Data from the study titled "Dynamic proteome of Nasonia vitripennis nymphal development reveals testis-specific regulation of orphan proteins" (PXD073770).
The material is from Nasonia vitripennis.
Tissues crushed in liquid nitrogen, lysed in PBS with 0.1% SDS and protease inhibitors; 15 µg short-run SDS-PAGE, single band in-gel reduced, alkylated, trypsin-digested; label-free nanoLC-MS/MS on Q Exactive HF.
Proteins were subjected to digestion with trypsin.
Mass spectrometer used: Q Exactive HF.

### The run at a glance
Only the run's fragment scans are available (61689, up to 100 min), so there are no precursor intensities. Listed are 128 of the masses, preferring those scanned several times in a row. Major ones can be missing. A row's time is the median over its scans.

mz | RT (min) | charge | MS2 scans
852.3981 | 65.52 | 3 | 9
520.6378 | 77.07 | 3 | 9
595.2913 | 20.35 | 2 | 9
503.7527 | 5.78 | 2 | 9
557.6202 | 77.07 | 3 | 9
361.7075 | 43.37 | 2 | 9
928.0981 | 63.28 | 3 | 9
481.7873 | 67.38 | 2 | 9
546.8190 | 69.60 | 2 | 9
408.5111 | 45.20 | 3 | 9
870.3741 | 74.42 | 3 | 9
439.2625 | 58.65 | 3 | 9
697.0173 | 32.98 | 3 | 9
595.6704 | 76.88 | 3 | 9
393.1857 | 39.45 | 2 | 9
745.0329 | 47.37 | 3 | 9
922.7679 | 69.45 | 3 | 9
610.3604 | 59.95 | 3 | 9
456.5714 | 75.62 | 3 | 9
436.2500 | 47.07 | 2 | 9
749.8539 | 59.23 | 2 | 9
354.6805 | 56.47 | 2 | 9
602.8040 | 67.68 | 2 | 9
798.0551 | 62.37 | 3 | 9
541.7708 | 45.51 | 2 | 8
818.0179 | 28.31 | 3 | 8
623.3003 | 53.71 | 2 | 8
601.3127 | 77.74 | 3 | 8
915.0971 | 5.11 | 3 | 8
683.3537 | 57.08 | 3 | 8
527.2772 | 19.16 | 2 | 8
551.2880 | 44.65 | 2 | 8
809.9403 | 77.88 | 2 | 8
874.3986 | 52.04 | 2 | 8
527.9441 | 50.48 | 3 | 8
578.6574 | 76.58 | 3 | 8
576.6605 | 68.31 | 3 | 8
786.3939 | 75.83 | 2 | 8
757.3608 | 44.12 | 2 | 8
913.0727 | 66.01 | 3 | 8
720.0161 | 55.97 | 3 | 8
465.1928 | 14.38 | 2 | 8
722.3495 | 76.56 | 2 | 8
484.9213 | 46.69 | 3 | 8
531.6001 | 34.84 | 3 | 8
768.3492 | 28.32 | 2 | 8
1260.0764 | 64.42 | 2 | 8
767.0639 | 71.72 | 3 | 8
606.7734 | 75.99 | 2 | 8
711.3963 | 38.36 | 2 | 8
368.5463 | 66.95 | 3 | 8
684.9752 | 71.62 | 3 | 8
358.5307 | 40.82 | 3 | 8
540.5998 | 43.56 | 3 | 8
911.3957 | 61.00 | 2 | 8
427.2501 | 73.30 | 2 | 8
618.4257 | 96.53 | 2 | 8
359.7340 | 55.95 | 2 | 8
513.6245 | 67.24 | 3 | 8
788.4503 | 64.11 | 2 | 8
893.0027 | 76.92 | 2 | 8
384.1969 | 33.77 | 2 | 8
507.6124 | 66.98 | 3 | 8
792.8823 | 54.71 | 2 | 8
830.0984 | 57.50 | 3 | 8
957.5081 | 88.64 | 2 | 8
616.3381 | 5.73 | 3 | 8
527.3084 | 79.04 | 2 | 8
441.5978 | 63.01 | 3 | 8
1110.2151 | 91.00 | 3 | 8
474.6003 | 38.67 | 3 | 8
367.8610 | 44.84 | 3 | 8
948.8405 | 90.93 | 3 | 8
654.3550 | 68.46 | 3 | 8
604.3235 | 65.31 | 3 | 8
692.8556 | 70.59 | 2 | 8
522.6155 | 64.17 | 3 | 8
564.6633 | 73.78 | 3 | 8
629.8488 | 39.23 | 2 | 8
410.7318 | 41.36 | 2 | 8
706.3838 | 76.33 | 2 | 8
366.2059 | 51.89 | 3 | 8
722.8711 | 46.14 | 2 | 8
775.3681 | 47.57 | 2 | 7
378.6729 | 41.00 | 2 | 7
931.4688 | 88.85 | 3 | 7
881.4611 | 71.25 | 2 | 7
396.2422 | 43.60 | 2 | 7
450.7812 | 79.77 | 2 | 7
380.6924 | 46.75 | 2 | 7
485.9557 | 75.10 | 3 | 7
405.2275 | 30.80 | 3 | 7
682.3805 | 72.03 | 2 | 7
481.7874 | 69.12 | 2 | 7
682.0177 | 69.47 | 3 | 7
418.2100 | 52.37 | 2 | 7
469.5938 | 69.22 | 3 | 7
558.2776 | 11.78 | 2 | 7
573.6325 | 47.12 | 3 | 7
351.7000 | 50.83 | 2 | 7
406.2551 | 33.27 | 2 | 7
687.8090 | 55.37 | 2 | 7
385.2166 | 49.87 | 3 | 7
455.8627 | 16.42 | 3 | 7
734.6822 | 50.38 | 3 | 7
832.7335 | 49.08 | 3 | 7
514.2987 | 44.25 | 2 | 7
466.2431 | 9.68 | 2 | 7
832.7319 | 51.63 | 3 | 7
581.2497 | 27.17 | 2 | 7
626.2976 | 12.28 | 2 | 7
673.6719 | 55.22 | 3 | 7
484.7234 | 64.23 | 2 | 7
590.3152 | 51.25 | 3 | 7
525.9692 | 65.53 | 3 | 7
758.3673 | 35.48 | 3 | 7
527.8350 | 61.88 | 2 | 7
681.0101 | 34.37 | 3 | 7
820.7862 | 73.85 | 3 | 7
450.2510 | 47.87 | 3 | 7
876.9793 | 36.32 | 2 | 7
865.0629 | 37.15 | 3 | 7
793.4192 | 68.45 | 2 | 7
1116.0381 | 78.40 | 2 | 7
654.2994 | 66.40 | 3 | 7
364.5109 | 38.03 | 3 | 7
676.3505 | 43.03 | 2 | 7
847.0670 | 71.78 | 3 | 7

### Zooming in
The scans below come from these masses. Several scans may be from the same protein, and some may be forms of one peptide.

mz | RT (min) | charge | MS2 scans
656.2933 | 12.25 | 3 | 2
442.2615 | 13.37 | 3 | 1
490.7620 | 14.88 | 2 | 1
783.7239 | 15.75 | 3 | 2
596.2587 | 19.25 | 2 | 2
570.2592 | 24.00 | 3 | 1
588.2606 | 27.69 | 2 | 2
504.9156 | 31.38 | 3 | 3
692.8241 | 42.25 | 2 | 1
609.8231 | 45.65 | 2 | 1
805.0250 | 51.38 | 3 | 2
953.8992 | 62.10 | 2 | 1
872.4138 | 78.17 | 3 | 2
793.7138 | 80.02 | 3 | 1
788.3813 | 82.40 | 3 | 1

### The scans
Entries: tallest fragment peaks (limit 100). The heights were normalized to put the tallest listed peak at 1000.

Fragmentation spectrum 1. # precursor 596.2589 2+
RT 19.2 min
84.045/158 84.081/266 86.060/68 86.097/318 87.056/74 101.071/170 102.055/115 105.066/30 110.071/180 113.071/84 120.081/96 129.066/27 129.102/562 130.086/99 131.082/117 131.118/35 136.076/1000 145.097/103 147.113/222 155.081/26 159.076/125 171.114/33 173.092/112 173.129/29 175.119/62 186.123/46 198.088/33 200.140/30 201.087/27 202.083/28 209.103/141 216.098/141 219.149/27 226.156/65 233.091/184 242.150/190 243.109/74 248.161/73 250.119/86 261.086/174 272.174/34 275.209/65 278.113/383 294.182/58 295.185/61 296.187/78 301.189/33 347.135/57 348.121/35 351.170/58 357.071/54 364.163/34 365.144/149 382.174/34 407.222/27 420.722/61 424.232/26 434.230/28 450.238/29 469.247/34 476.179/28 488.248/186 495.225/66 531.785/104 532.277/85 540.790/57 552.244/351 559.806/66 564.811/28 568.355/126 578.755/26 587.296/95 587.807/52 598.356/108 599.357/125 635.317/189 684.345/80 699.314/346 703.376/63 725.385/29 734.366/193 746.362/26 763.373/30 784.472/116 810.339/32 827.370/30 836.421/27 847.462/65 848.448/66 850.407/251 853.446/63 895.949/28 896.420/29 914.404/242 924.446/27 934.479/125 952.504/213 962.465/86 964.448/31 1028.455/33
Fragment ions: 147.113 (y1 +K) | 351.170 (y3 +GM[Oxidation]) | 495.225 (y5 +GS) | 552.244 (y6 +G) | 699.314 (y7 +F) | 827.370 (y8 +Q) | 914.404 (y9 +S) | 1028.455 (y10 +N) | 278.113 (b2 +YN) | 365.144 (b3 +S) | 129.102 (y1-H2O) | 130.086 (y1-NH3) | 488.248 (y6-CH4SO) | 635.317 (y7-CH4SO) | 763.373 (y8-CH4SO) | 810.339 (y8-NH3) | 850.407 (y9-CH4SO) | 964.448 (y10-CH4SO) | 261.086 (b2-NH3) | 347.135 (b3-H2O) | 348.121 (b3-NH3) | 476.179 (b4-NH3) | 250.119 (a2) | 202.083 (GGS internal) | 84.045 (imm(Q-NH3)) | 84.081 (imm(K-NH3)) | 87.056 (imm(N)) | 101.071 (imm(Q)) | 120.081 (imm(F)) | 136.076 (imm(Y))
Top hit: YNSQFGGSGM[Oxidation]K 0.99
From: Eukaryotic translation initiation factor 3 subunit D (K7IM66)

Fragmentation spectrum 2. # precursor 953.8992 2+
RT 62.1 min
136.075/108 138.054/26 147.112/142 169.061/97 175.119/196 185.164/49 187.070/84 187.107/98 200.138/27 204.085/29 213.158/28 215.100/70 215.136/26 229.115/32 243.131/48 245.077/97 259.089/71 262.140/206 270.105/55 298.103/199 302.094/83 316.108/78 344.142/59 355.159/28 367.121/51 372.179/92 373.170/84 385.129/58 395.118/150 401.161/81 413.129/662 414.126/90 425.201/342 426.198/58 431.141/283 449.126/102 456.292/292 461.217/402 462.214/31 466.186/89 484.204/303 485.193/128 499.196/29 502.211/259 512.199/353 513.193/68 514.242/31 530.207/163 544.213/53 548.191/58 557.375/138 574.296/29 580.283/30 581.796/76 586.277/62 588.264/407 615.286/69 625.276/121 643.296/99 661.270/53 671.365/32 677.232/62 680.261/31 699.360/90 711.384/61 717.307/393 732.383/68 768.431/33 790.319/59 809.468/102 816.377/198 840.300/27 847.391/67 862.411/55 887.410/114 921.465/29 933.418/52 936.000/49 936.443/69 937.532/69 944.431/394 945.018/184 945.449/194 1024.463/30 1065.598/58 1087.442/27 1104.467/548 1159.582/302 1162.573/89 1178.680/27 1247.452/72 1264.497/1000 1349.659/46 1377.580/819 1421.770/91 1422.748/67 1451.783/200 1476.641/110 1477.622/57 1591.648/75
Fragment ions: 147.112 (y1 +K) | 262.140 (y2 +D) | 425.201 (y3 +Y) | 588.264 (y4 +Y) | 717.307 (y5 +E) | 816.377 (y6 +V) | 887.410 (y7 +A) | 944.431 (y8 +G) | 1104.467 (y9 +C[Carbamidomethyl]) | 1264.497 (y10 +C[Carbamidomethyl]) | 1377.580 (y11 +L) | 1476.641 (y12 +V) | 1591.648 (y13 +D) | 187.070 (b2 +EG) | 316.108 (b3 +E) | 431.141 (b4 +D) | 530.207 (b5 +V) | 643.296 (b6 +L) | 1087.442 (y9-NH3) | 544.213 (y9-NH3++) | 1247.452 (y10-NH3) | 169.061 (b2-H2O) | 298.103 (b3-H2O) | 413.129 (b4-H2O) | 512.199 (b5-H2O) | 625.276 (b6-H2O) | 502.211 (a5) | 185.164 (VL-CO internal) | 187.107 (DV-CO internal) | 213.158 (VL internal) | 215.100 (DV internal) | 229.115 (VE internal) | 245.077 (ED internal) | 344.142 (EDV internal) | 449.126 (C[Carbamidomethyl]C[Carbamidomethyl]GA internal) | 136.075 (imm(Y))
Top hit: EGEDVLC[Carbamidomethyl]C[Carbamidomethyl]GAVEYYDK 0.99
From: Eukaryotic translation initiation factor 3 subunit D (K7IM66)

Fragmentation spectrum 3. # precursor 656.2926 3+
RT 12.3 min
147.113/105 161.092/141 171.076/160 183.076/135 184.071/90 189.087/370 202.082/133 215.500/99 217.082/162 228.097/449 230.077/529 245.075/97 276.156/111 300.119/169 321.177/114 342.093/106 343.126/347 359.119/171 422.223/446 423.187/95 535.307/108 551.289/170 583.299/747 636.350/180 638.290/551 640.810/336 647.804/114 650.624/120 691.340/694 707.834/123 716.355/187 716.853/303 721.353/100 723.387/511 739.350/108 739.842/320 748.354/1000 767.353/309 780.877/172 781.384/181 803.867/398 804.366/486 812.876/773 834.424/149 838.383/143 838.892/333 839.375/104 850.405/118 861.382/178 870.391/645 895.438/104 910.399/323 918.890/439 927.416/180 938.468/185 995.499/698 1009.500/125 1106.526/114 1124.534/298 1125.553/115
Fragment ions: 147.113 (y1 +K) | 276.156 (y2 +E) | 423.187 (y3 +M[Oxidation]) | 551.289 (y4 +K) | 767.353 (y6 +SE) | 1009.500 (y8 +NK) | 583.299 (y10++ +GV) | 640.810 (y11++ +D) | 691.340 (y12++ +T) | 748.354 (y13++ +N) | 812.876 (y14++ +E) | 870.391 (y15++ +D) | 927.416 (y16++ +N) | 228.097 (b2 +[Acetyl]-AN) | 343.126 (b3 +D) | 716.355 (y13-CH4SO++) | 739.350 (y13-H2O++) | 739.842 (y13-NH3++) | 780.877 (y14-CH4SO++) | 803.867 (y14-H2O++) | 804.366 (y14-NH3++) | 861.382 (y15-H2O++) | 918.890 (y16-NH3++) | 650.624 (precursor-NH3+++) | 189.087 (TD-CO internal) | 202.082 (ND-CO internal) | 217.082 (TD internal) | 230.077 (ND internal) | 245.075 (DE internal) | 359.119 (NDE internal) | 716.853 (y13-CH4SO++ M+1) | 781.384 (y14-CH4SO++ M+1)
Top hit: [Acetyl]-ANDENTDGVNKSEKM[Oxidation]EK 0.99
From: Eukaryotic translation initiation factor 3 subunit D (K7IM66)

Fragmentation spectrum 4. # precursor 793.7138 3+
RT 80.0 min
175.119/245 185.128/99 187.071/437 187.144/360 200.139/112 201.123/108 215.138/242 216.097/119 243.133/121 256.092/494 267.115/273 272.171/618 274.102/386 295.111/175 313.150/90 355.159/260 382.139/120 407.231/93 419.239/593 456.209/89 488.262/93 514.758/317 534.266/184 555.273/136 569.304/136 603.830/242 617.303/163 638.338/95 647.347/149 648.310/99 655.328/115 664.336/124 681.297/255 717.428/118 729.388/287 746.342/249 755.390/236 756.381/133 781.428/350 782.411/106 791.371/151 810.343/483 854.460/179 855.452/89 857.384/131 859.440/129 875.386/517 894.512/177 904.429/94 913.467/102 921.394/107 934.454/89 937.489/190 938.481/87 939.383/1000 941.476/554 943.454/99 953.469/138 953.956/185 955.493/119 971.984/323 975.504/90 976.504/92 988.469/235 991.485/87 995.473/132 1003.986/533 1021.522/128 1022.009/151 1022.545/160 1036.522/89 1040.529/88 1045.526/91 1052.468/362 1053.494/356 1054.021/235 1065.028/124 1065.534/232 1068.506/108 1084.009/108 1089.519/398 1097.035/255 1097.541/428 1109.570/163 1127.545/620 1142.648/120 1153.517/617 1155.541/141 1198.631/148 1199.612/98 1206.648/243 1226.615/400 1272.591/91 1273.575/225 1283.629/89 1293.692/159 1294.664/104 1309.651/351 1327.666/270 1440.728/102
Fragment ions: 175.119 (y1 +R) | 272.171 (y2 +P) | 419.239 (y3 +F) | 534.266 (y4 +D) | 681.297 (y5 +M[Oxidation]) | 810.343 (y6 +E) | 939.383 (y7 +E) | 1052.468 (y8 +I) | 1153.517 (y9 +T) | 953.469 (y15++) | 1003.986 (y16++ +T) | 1097.035 (y18++ +SV) | 187.071 (b2 +DA) | 274.102 (b3 +S) | 729.388 (b7) | 941.476 (b9 +PD) | 1127.545 (b10 +W) | 1226.615 (b11 +V) | 1327.666 (b12 +T) | 664.336 (b12++) | 617.303 (y5-CH4SO) | 746.342 (y6-CH4SO) | 875.386 (y7-CH4SO) | 988.469 (y8-CH4SO) | 1089.519 (y9-CH4SO) | 971.984 (y16-CH4SO++) | 995.473 (y16-NH3++) | 1065.028 (y18-CH4SO++) | 256.092 (b3-H2O) | 355.159 (b4-H2O) | 456.209 (b5-H2O) | 555.273 (b6-H2O) | 1309.651 (b12-H2O) | 655.328 (b12-H2O++) | 913.467 (a9) | 187.144 (TI-CO internal) | 201.123 (VT internal) | 215.138 (TI internal) | 243.133 (IE internal) | 1065.534 (y18-CH4SO++ M+1) | 1097.541 (y18++ M+1)
Top hit: DASVTVRPDWVTIEEM[Oxidation]DFPR 0.99
From: Eukaryotic translation initiation factor 3 subunit D (K7IM66)

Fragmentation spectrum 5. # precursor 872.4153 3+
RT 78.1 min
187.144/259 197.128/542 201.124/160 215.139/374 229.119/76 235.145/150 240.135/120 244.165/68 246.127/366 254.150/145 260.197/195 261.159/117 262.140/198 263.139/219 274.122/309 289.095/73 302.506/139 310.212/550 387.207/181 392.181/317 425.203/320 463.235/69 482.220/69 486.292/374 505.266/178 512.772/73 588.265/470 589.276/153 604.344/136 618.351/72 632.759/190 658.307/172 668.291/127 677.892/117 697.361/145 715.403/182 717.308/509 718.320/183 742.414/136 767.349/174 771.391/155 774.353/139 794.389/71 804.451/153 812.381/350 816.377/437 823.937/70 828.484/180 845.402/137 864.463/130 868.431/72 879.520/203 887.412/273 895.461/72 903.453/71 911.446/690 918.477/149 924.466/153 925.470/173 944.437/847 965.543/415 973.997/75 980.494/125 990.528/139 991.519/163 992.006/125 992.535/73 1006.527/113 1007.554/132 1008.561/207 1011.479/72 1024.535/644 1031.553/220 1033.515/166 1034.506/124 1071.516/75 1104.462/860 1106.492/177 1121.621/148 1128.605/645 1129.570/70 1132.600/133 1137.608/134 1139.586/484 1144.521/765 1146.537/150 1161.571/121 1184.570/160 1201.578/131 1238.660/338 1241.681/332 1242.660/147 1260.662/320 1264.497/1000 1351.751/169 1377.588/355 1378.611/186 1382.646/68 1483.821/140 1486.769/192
Relative to scan 2, this peptide measures about 708.44 Da heavier. The peaks in common include that scan's y4, y5, y6, y7, y8, y9, y10 and y11. Moved by the same mass: scan 2's b4 to 1139.586 (b11 here), b5 to 1238.660 (b12 here), b6 to 1351.751 (b13 here).
Fragment ions: 262.140 (y2 +DK) | 425.203 (y3 +Y) | 588.265 (y4 +Y) | 717.308 (y5 +E) | 816.377 (y6 +V) | 887.412 (y7 +A) | 944.437 (y8 +G) | 1104.462 (y9 +C[Carbamidomethyl]) | 1264.497 (y10 +C[Carbamidomethyl]) | 632.759 (y10++) | 1377.588 (y11 +L) | 1144.521 (y20++) | 215.139 (b2 +LT) | 1139.586 (b11) | 1238.660 (b12 +V) | 1351.751 (b13 +L) | 197.128 (b2-H2O) | 310.212 (b3-H2O) | 1007.554 (b10-NH3) | 187.144 (a2) | 254.150 (PGV internal) | 289.095 (C[Carbamidomethyl]GA internal) | 392.181 (VEY internal)
Top hit: LTLPGVKEGEDVLC[Carbamidomethyl]C[Carbamidomethyl]GAVEYYDK 0.99
From: Eukaryotic translation initiation factor 3 subunit D (K7IM66)

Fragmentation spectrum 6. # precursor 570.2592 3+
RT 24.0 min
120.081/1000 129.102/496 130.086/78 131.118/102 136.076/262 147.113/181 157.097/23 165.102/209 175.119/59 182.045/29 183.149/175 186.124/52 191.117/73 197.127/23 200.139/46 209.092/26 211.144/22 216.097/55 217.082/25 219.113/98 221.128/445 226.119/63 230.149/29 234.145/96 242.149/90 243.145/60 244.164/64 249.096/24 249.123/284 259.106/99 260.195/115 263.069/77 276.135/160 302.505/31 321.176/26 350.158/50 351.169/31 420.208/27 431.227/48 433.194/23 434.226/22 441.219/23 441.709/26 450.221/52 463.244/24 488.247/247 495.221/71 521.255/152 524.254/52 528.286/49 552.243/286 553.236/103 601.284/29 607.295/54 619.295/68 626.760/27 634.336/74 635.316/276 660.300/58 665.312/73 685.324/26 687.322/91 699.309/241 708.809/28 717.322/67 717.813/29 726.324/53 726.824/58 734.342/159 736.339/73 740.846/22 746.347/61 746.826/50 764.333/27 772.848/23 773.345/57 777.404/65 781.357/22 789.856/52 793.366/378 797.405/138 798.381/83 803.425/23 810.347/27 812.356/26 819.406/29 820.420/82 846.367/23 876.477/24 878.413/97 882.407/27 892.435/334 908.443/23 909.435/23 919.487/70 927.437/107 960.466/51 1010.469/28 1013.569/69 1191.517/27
Compared with scan 1, the neutral mass is about 517.25 Da heavier. Recurring here: that scan's y1, y3, y5, y6 and y7. Shifted by that mass: scan 1's b3 to 882.407 (b7 here).
Fragment ions: 147.113 (y1 +K) | 351.169 (y3 +GM[Oxidation]) | 495.221 (y5 +GS) | 552.243 (y6 +G) | 699.309 (y7 +F) | 350.158 (y7++) | 1191.517 (y11) | 660.300 (y12++ +K) | 717.322 (y13++ +N) | 781.357 (y14++ +Q) | 276.135 (b2 +FQ) | 882.407 (b7) | 441.709 (b7++) | 1010.469 (b8 +Q) | 129.102 (y1-H2O) | 130.086 (y1-NH3) | 230.149 (y2-CH4SO) | 431.227 (y5-CH4SO) | 488.247 (y6-CH4SO) | 635.316 (y7-CH4SO) | 810.347 (y8-NH3) | 685.324 (y13-CH4SO++) | 708.809 (y13-NH3++) | 259.106 (b2-NH3) | 433.194 (b7-NH3++) | 120.081 (imm(F)) | 136.076 (imm(Y))
Top hit: FQNKYNSQFGGSGM[Oxidation]K 0.90
From: Eukaryotic translation initiation factor 3 subunit D (K7IM66)
Probably mixed in: TFVGASDAASSK, 2+, precursor 570.78. Ions: 234.145 (y2) | 249.123 (b2) | 321.176 (y3) | 665.312 (y7) | 793.366 (y9) | 892.435 (y10)

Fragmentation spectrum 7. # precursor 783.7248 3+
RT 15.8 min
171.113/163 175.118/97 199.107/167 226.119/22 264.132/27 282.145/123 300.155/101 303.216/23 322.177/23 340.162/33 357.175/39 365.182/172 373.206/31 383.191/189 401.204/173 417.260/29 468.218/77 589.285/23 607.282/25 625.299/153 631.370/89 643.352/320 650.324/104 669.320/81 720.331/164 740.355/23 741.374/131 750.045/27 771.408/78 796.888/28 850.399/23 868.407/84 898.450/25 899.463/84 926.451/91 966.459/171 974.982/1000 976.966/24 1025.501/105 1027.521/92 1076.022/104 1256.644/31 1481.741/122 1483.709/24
Fragment ions: 175.118 (y1 +R) | 303.216 (y2 +K) | 417.260 (y3 +N) | 643.352 (y5 +PE) | 322.177 (y5++) | 771.408 (y6 +Q) | 899.463 (y7 +Q) | 1027.521 (y8 +Q) | 1256.644 (y10 +TQ) | 1481.741 (y12 +PQ) | 741.374 (y12++) | 926.451 (y16++) | 974.982 (y17++ +P) | 1025.501 (y18++ +T) | 1076.022 (y19++ +T) | 199.107 (b2 +TP) | 300.155 (b3 +T) | 401.204 (b4 +T) | 740.355 (b8) | 868.407 (b9 +Q) | 796.888 (y13-NH3++) | 966.459 (y17-NH3++) | 282.145 (b3-H2O) | 383.191 (b4-H2O) | 850.399 (b9-H2O) | 171.113 (a2) | 373.206 (a4) | 226.119 (QP internal) | 340.162 (PGGQ internal) | 357.175 (TTPG internal) | 468.218 (PGGQQ internal)
Top hit: TPTTPGGQQPQTQQQQPENKR 0.99
From: Serine/threonine-protein phosphatase (100118015, A0A7M7IWT6)

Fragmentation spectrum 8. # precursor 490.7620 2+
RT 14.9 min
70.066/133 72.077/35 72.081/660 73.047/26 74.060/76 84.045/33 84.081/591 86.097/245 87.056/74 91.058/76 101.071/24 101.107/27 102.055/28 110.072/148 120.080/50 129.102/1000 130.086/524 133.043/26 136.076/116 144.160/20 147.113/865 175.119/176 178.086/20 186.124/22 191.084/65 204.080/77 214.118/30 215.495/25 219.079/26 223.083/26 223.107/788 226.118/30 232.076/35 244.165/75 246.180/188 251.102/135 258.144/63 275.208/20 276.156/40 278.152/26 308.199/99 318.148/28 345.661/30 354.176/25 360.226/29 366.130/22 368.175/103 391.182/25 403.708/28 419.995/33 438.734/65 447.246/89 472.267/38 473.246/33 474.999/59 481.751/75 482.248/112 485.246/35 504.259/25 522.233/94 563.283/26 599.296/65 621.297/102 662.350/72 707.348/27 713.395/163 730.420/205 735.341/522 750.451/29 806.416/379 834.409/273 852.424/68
Fragment ions: 147.113 (y1 +K) | 246.180 (y2 +V) | 360.226 (y3 +N) | 308.199 (y5++ +RV) | 730.420 (y6 +D) | 447.246 (y7++ +Y) | 251.102 (b2 +SY) | 366.130 (b3 +D) | 522.233 (b4 +R) | 621.297 (b5 +V) | 735.341 (b6 +N) | 368.175 (b6++) | 834.409 (b7 +V) | 129.102 (y1-H2O) | 130.086 (y1-NH3) | 713.395 (y6-NH3) | 438.734 (y7-NH3++) | 223.107 (a2) | 707.348 (a6) | 806.416 (a7) | 481.751 (precursor-H2O++) | 482.248 (precursor-NH3++) | 186.124 (VN-CO internal) | 214.118 (VN internal) | 485.246 (DRVN internal) | 72.081 (imm(V)) | 84.081 (imm(K-NH3)) | 87.056 (imm(N)) | 101.107 (imm(K)) | 136.076 (imm(Y))
Top hit: SYDRVNVK 0.99
From: Eukaryotic translation initiation factor 3 subunit D (K7IM66)

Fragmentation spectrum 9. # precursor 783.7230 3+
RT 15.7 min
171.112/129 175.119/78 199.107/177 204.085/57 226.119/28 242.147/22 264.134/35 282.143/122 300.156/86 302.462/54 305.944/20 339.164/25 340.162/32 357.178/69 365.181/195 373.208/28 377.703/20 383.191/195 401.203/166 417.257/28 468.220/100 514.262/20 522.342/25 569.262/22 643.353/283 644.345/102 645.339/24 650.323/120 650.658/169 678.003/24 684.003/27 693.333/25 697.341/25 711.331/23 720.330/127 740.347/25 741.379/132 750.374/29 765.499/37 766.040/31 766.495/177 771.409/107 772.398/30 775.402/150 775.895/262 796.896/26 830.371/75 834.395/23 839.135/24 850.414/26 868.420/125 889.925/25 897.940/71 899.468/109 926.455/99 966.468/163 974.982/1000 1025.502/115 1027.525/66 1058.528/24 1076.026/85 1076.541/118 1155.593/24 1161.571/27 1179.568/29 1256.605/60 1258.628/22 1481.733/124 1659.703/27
The same precursor as scan 7 and at about the same time. Recurring here: scan 7's y7, y8, y12, y12++, y16++, y17++, y18++ and y19++.
Fragment ions: 175.119 (y1 +R) | 417.257 (y3 +NK) | 643.353 (y5 +PE) | 771.409 (y6 +Q) | 899.468 (y7 +Q) | 1027.525 (y8 +Q) | 514.262 (y8++) | 1155.593 (y9 +Q) | 1481.733 (y12 +PQT) | 741.379 (y12++) | 897.940 (y15++ +GQQ) | 926.455 (y16++ +G) | 974.982 (y17++ +P) | 1025.502 (y18++ +T) | 684.003 (y18+++) | 1076.026 (y19++ +T) | 199.107 (b2 +TP) | 300.156 (b3 +T) | 401.203 (b4 +T) | 740.347 (b8) | 868.420 (b9 +Q) | 796.896 (y13-NH3++) | 966.468 (y17-NH3++) | 282.143 (b3-H2O) | 383.191 (b4-H2O) | 850.414 (b9-H2O) | 171.112 (a2) | 373.208 (a4) | 226.119 (QP internal) | 340.162 (PGGQ internal) | 357.178 (TTPG internal) | 468.220 (PGGQQ internal)
Top hit: TPTTPGGQQPQTQQQQPENKR 0.99
From: Serine/threonine-protein phosphatase (100118015, A0A7M7IWT6)

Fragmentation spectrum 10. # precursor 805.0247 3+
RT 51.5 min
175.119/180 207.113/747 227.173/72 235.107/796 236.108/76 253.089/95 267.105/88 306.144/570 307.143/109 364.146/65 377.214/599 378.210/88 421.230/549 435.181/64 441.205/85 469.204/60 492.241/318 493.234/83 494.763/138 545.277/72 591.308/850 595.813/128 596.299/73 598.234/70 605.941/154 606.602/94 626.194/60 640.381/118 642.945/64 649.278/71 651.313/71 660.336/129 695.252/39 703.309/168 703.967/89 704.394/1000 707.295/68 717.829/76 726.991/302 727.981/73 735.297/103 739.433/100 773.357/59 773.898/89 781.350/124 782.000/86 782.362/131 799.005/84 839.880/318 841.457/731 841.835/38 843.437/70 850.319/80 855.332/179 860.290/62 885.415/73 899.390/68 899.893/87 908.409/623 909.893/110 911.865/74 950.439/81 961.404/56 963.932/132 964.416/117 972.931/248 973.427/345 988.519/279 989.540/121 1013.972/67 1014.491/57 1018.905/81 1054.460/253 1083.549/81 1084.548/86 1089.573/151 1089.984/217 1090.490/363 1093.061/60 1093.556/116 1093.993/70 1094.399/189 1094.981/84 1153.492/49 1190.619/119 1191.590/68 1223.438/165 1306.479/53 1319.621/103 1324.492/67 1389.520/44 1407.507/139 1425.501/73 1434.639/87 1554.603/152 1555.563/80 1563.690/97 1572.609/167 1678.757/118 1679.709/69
Fragment ions: 175.119 (y1 +R) | 377.214 (y3 +TT) | 492.241 (y4 +D) | 591.308 (y5 +V) | 704.394 (y6 +L) | 841.457 (y7 +H) | 421.230 (y7++) | 988.519 (y8 +F) | 494.763 (y8++) | 1089.573 (y9 +T) | 545.277 (y9++) | 1190.619 (y10 +T) | 595.813 (y10++) | 660.336 (y11++ +E) | 782.362 (y13++ +ED) | 1678.757 (y14 +D) | 839.880 (y14++) | 908.409 (y15++ +H) | 972.931 (y16++ +E) | 1054.460 (y17++ +Y) | 703.309 (y17+++) | 1089.984 (y18++ +A) | 726.991 (y18+++) | 235.107 (b2 +AY) | 306.144 (b3 +A) | 469.204 (b4 +Y) | 735.297 (b6 +EH) | 1094.399 (b9 +DED) | 1223.438 (b10 +E) | 1324.492 (b11 +T) | 1572.609 (b13 +TF) | 855.332 (b14++ +H) | 911.865 (b15++ +L) | 961.404 (b16++ +V) | 773.357 (y13-H2O++) | 899.390 (y15-H2O++) | 899.893 (y15-NH3++) | 963.932 (y16-H2O++) | 964.416 (y16-NH3++) | 1306.479 (b11-H2O) | 1407.507 (b12-H2O) | 1554.603 (b13-H2O) | 207.113 (a2) | 799.005 (precursor-H2O+++) | 236.108 (b2 M+1) | 973.427 (y16++ M+1) | 1090.490 (y18++ M+1)
Top hit: AYAYEHDEDETTFHLVDTTR 0.99
From: Eukaryotic translation initiation factor 3 subunit D (K7IM66)

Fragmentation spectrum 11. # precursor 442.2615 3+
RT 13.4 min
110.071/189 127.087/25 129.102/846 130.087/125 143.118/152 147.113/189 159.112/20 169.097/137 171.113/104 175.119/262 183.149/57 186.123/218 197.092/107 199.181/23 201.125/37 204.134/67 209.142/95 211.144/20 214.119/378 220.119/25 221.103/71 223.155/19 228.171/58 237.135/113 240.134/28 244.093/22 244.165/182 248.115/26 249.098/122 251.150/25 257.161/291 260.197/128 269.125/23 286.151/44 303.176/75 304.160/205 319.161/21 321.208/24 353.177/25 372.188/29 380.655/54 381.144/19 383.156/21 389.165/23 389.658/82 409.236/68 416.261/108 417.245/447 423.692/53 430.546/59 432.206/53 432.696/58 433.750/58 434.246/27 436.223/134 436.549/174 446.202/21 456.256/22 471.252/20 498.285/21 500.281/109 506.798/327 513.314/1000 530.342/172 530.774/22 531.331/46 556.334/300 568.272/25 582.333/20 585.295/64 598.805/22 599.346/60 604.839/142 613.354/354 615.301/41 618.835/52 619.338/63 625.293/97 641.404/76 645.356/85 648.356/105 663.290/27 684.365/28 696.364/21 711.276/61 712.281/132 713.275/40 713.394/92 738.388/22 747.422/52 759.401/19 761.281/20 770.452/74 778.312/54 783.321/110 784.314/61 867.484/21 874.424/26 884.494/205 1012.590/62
Fragment ions: 175.119 (y1 +R) | 303.176 (y2 +Q) | 416.261 (y3 +L) | 513.314 (y4 +P) | 257.161 (y4++) | 641.404 (y5 +K) | 321.208 (y5++) | 770.452 (y6 +E) | 884.494 (y7 +N) | 1012.590 (y8 +K) | 506.798 (y8++) | 556.334 (y9++ +V) | 613.354 (y10++ +N) | 409.236 (y10+++) | 214.119 (b2 +VN) | 684.365 (b6) | 286.151 (y2-NH3) | 498.285 (y8-NH3++) | 604.839 (y10-NH3++) | 197.092 (b2-NH3) | 186.123 (a2) | 183.149 (PL-CO internal) | 211.144 (PL internal) | 228.171 (VK internal) | 244.093 (NE internal) | 372.188 (KNE internal) | 456.256 (NVKN internal) | 500.281 (KNEK internal)
Top hit: VNVKNEKPLQR 0.99
From: Eukaryotic translation initiation factor 3 subunit D (K7IM66)
Probably mixed in: QHGKDNDLIER, 3+, precursor 442.23. Ions: 304.160 (y2) | 417.245 (y3) | 645.356 (y5) | 759.401 (y6) | 874.424 (y7)

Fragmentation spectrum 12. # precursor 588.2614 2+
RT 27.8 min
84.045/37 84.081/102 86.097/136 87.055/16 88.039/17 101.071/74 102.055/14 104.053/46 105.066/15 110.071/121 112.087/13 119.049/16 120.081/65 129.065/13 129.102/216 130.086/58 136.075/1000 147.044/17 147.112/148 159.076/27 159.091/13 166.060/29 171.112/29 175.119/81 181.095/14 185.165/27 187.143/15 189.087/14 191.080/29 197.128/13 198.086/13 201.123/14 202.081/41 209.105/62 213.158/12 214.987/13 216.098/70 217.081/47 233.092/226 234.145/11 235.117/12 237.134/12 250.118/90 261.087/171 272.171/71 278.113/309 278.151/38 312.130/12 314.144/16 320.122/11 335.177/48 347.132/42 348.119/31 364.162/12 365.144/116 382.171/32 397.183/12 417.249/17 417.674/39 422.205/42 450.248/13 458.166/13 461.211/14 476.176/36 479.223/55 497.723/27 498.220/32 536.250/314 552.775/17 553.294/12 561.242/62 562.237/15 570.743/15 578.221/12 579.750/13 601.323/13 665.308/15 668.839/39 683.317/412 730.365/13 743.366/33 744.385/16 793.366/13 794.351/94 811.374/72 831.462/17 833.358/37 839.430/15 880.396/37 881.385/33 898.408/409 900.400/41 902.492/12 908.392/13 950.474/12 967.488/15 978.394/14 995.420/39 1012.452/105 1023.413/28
Compared with scan 1, this peptide measures about 16.00 Da lighter. Shared peaks include that scan's b2, b3 and y1. Shifted by that mass: scan 1's y3 to 335.177, y5 to 479.223, y6 to 536.250, y7 to 683.317, y8 to 811.374.
Fragment ions: 147.112 (y1 +K) | 278.151 (y2 +M) | 335.177 (y3 +G) | 422.205 (y4 +S) | 479.223 (y5 +G) | 536.250 (y6 +G) | 683.317 (y7 +F) | 811.374 (y8 +Q) | 898.408 (y9 +S) | 1012.452 (y10 +N) | 278.113 (b2 +YN) | 365.144 (b3 +S) | 129.102 (y1-H2O) | 130.086 (y1-NH3) | 461.211 (y5-H2O) | 665.308 (y7-H2O) | 793.366 (y8-H2O) | 794.351 (y8-NH3) | 397.183 (y8-H2O++) | 880.396 (y9-H2O) | 881.385 (y9-NH3) | 995.420 (y10-NH3) | 497.723 (y10-H2O++) | 498.220 (y10-NH3++) | 261.087 (b2-NH3) | 347.132 (b3-H2O) | 348.119 (b3-NH3) | 476.176 (b4-NH3) | 250.118 (a2) | 579.750 (precursor-NH3++) | 198.086 (SQ-H2O internal) | 202.081 (NS internal) | 216.098 (SQ internal) | 84.045 (imm(Q-NH3)) | 84.081 (imm(K-NH3)) | 87.055 (imm(N)) | 101.071 (imm(Q)) | 104.053 (imm(M)) | 120.081 (imm(F)) | 136.075 (imm(Y))
Top hit: YNSQFGGSGMK 0.99
From: Eukaryotic translation initiation factor 3 subunit D (K7IM66)

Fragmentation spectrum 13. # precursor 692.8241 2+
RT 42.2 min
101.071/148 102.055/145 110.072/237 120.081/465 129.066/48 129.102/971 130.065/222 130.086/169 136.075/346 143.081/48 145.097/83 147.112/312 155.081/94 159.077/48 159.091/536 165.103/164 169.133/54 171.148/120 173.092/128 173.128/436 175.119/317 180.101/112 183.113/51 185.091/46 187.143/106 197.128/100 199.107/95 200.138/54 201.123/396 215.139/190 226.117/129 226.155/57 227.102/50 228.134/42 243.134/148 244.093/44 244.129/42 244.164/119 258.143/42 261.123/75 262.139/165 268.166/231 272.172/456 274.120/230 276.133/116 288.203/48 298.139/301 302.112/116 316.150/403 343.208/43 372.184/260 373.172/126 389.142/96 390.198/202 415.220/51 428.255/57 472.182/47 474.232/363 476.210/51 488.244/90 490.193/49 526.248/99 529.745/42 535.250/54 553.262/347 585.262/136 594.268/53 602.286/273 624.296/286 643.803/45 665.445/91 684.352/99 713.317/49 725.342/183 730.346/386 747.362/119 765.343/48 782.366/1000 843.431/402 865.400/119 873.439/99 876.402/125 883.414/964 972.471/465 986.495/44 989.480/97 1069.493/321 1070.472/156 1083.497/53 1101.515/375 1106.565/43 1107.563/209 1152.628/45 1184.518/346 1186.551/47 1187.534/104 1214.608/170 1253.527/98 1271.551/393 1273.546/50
Fragment ions: 147.112 (y1 +K) | 262.139 (y2 +D) | 390.198 (y3 +Q) | 553.262 (y4 +Y) | 624.296 (y5 +A) | 725.342 (y6 +T) | 782.366 (y7 +G) | 883.414 (y8 +T) | 1069.493 (y9 +W) | 535.250 (y9++) | 1184.518 (y10 +D) | 1271.551 (y11 +S) | 201.123 (b2 +IS) | 316.150 (b3 +D) | 129.102 (y1-H2O) | 130.086 (y1-NH3) | 244.129 (y2-H2O) | 372.184 (y3-H2O) | 373.172 (y3-NH3) | 765.343 (y7-NH3) | 865.400 (y8-H2O) | 526.248 (y9-H2O++) | 183.113 (b2-H2O) | 298.139 (b3-H2O) | 585.262 (b5-H2O) | 173.128 (a2) | 145.097 (TA-CO internal) | 155.081 (TA-H2O internal) | 159.077 (TG internal) | 173.092 (TA internal) | 244.093 (QD internal) | 274.120 (DW-CO internal) | 302.112 (DW internal) | 389.142 (SDW internal) | 490.193 (SDWT internal) | 101.071 (imm(Q)) | 136.075 (imm(Y)) | 159.091 (imm(W))
Top hit: ISDWTGTAYQDK 0.99
From: Eukaryotic translation initiation factor 3 subunit D (K7IM66)

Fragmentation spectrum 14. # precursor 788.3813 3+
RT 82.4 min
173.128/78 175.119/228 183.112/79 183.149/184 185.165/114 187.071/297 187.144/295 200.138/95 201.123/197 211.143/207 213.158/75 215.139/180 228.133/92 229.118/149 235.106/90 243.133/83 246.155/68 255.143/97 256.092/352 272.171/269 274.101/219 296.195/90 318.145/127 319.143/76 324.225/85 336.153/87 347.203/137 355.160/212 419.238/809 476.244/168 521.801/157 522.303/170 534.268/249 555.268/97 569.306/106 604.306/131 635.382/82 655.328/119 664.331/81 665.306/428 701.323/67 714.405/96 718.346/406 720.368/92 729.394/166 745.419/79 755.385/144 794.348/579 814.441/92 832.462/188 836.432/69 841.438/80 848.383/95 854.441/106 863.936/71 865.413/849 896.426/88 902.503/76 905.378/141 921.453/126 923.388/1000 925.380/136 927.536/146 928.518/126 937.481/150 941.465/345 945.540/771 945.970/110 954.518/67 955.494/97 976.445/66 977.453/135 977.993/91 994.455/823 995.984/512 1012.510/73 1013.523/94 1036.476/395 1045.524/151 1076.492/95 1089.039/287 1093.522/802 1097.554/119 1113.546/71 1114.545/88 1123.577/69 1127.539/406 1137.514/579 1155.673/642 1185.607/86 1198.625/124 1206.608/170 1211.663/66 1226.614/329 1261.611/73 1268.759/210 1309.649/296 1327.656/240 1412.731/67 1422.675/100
Against scan 4, the neutral mass is about 16.00 Da lighter. The peaks in common include that scan's b10, b11, b12, b12++, y1, y2, y3 and y4. Shifted by that mass: scan 4's y5 to 665.306, y6 to 794.348, y7 to 923.388, y8 to 1036.476, y9 to 1137.514.
Fragment ions: 175.119 (y1 +R) | 272.171 (y2 +P) | 419.238 (y3 +F) | 534.268 (y4 +D) | 665.306 (y5 +M) | 794.348 (y6 +E) | 923.388 (y7 +E) | 1036.476 (y8 +I) | 1137.514 (y9 +T) | 1422.675 (y11 +WV) | 995.984 (y16++) | 1045.524 (y17++ +V) | 1089.039 (y18++ +S) | 187.071 (b2 +DA) | 274.101 (b3 +S) | 729.394 (b7) | 941.465 (b9 +PD) | 1127.539 (b10 +W) | 1226.614 (b11 +V) | 1327.656 (b12 +T) | 664.331 (b12++) | 255.143 (y2-NH3) | 905.378 (y7-H2O) | 256.092 (b3-H2O) | 355.160 (b4-H2O) | 555.268 (b6-H2O) | 1309.649 (b12-H2O) | 655.328 (b12-H2O++) | 1198.625 (a11) | 173.128 (VT-CO internal) | 183.112 (VT-H2O internal) | 187.144 (TI-CO internal) | 201.123 (VT internal) | 215.139 (TI internal) | 243.133 (IE internal)
Top hit: DASVTVRPDWVTIEEMDFPR 0.99
From: Eukaryotic translation initiation factor 3 subunit D (K7IM66)
Probably mixed in: KFIQVESLPLIVEFNQETAR, 3+, precursor 787.77. Ions: 246.155 (y2) | 347.203 (y3) | 476.244 (y4) | 604.306 (y5) | 718.346 (y6) | 745.419 (b6) | 865.413 (y7) | 945.540 (b8) | 994.455 (y8) | 1093.522 (y9) | 1155.673 (b10) | 1206.608 (y10) | 1268.759 (b11)

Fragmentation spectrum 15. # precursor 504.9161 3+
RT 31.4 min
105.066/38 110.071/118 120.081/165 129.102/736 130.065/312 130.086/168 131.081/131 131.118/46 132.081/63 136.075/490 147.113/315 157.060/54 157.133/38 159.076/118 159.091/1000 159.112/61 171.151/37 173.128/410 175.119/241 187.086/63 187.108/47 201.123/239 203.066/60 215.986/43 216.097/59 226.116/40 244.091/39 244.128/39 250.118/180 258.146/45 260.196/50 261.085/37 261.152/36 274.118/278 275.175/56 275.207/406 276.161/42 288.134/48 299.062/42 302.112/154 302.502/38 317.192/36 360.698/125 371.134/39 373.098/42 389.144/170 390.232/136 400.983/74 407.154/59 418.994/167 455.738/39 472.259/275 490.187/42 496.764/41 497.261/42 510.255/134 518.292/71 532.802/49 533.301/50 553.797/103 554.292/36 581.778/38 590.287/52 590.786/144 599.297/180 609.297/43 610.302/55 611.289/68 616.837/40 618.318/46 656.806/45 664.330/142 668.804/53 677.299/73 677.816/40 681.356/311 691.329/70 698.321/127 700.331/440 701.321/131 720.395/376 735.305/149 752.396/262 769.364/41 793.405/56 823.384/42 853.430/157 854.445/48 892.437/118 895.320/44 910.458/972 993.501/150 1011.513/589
Against scan 13, the neutral mass is about 128.09 Da heavier. Shared peaks include that scan's b2 and y1. Moved by the same mass: that scan's y2 to 390.232 (y3 here), y3 to 518.292 (y4 here), y4 to 681.356 (y5 here), y5 to 752.396 (y6 here), y6 to 853.430 (y7 here).
Fragment ions: 147.113 (y1 +K) | 275.207 (y2 +K) | 390.232 (y3 +D) | 518.292 (y4 +Q) | 681.356 (y5 +Y) | 752.396 (y6 +A) | 853.430 (y7 +T) | 910.458 (y8 +G) | 455.738 (y8++) | 1011.513 (y9 +T) | 599.297 (y10++ +W) | 656.806 (y11++ +D) | 700.331 (y12++ +S) | 201.123 (b2 +IS) | 129.102 (y1-H2O) | 130.086 (y1-NH3) | 187.108 (y3-NH3++) | 664.330 (y5-NH3) | 892.437 (y8-H2O) | 993.501 (y9-H2O) | 497.261 (y9-H2O++) | 590.287 (y10-H2O++) | 590.786 (y10-NH3++) | 691.329 (y12-H2O++) | 173.128 (a2) | 131.081 (TG-CO internal) | 159.076 (TG internal) | 203.066 (SD internal) | 216.097 (QD-CO internal) | 244.091 (QD internal) | 244.128 (DK internal) | 274.118 (DW-CO internal) | 288.134 (WT internal) | 302.112 (DW internal) | 371.134 (SDW-H2O internal) | 389.144 (SDW internal) | 407.154 (YQD internal) | 136.075 (imm(Y)) | 159.091 (imm(W))
Top hit: ISDWTGTAYQDKK 0.99
From: Eukaryotic translation initiation factor 3 subunit D (K7IM66)

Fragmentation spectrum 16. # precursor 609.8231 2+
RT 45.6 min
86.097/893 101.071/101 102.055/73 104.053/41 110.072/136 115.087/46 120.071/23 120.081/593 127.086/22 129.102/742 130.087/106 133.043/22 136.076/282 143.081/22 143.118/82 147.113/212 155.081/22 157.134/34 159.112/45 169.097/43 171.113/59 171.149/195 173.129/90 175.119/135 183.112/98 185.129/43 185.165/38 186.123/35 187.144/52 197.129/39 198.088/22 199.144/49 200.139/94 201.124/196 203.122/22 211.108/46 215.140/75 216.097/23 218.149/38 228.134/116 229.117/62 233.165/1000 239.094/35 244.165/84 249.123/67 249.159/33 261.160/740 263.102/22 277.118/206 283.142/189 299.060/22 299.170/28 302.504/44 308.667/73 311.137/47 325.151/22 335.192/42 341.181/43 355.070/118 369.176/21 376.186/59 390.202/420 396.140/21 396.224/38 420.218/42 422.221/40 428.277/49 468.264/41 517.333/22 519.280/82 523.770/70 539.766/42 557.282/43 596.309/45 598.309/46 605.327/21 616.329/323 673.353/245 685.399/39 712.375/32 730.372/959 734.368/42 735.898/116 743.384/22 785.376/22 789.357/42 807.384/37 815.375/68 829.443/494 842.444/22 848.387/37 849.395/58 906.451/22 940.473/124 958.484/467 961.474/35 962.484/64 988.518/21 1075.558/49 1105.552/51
Fragment ions: 147.113 (y1 +K) | 335.192 (y3 +ST) | 422.221 (y4 +S) | 519.280 (y5 +P) | 616.329 (y6 +P) | 308.667 (y6++) | 673.353 (y7 +G) | 730.372 (y8 +G) | 829.443 (y9 +V) | 958.484 (y10 +E) | 1105.552 (y11 +F) | 261.160 (b2 +LF) | 390.202 (b3 +E) | 129.102 (y1-H2O) | 130.087 (y1-NH3) | 940.473 (y10-H2O) | 233.165 (a2) | 127.086 (GP-CO internal) | 155.081 (GP internal) | 201.124 (EV-CO internal) | 211.108 (EV-H2O internal) | 229.117 (EV internal) | 249.123 (FE-CO internal) | 277.118 (FE internal) | 369.176 (PPSS internal) | 376.186 (FEV internal) | 86.097 (imm(L/I)) | 102.055 (imm(E)) | 120.081 (imm(F))
Top hit: LFEVGGPPSSTK 0.99
From: Serine/threonine-protein phosphatase (100118015, A0A7M7IWT6)

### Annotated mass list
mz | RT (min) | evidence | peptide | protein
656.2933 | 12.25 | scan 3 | [Acetyl]-ANDENTDGVNKSEKM[Oxidation]EK | Eukaryotic translation initiation factor 3 subunit D (K7IM66)
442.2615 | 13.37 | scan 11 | VNVKNEKPLQR | Eukaryotic translation initiation factor 3 subunit D (K7IM66)
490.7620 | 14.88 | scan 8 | SYDRVNVK | Eukaryotic translation initiation factor 3 subunit D (K7IM66)
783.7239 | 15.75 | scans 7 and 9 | TPTTPGGQQPQTQQQQPENKR | Serine/threonine-protein phosphatase (A0A7M7IWT6)
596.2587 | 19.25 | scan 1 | YNSQFGGSGM[Oxidation]K | Eukaryotic translation initiation factor 3 subunit D (K7IM66)
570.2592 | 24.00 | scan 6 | FQNKYNSQFGGSGM[Oxidation]K | Eukaryotic translation initiation factor 3 subunit D (K7IM66)
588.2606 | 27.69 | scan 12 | YNSQFGGSGMK | Eukaryotic translation initiation factor 3 subunit D (K7IM66)
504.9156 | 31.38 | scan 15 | ISDWTGTAYQDKK | Eukaryotic translation initiation factor 3 subunit D (K7IM66)
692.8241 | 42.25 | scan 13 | ISDWTGTAYQDK | Eukaryotic translation initiation factor 3 subunit D (K7IM66)
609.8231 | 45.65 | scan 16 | LFEVGGPPSSTK | Serine/threonine-protein phosphatase (A0A7M7IWT6)
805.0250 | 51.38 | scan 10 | AYAYEHDEDETTFHLVDTTR | Eukaryotic translation initiation factor 3 subunit D (K7IM66)
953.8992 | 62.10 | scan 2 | EGEDVLC[Carbamidomethyl]C[Carbamidomethyl]GAVEYYDK | Eukaryotic translation initiation factor 3 subunit D (K7IM66)
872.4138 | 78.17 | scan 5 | LTLPGVKEGEDVLC[Carbamidomethyl]C[Carbamidomethyl]GAVEYYDK | Eukaryotic translation initiation factor 3 subunit D (K7IM66)
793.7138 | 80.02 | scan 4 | DASVTVRPDWVTIEEM[Oxidation]DFPR | Eukaryotic translation initiation factor 3 subunit D (K7IM66)
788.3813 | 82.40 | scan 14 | DASVTVRPDWVTIEEMDFPR | Eukaryotic translation initiation factor 3 subunit D (K7IM66)

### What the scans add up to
- Scans 1, 2, 3, 4, 5, 6, 8, 10, 11, 12, 13, 14 and 15: 11 peptides of Eukaryotic translation initiation factor 3 subunit D (K7IM66). These scans cover residues 2-18, 60-107, 170-189 and 193-230 of its 558 residues.
- Scans 7, 9 and 16: 2 peptides of Serine/threonine-protein phosphatase (100118015, A0A7M7IWT6). These scans cover residues 100-111 and 507-527 of its 536 residues.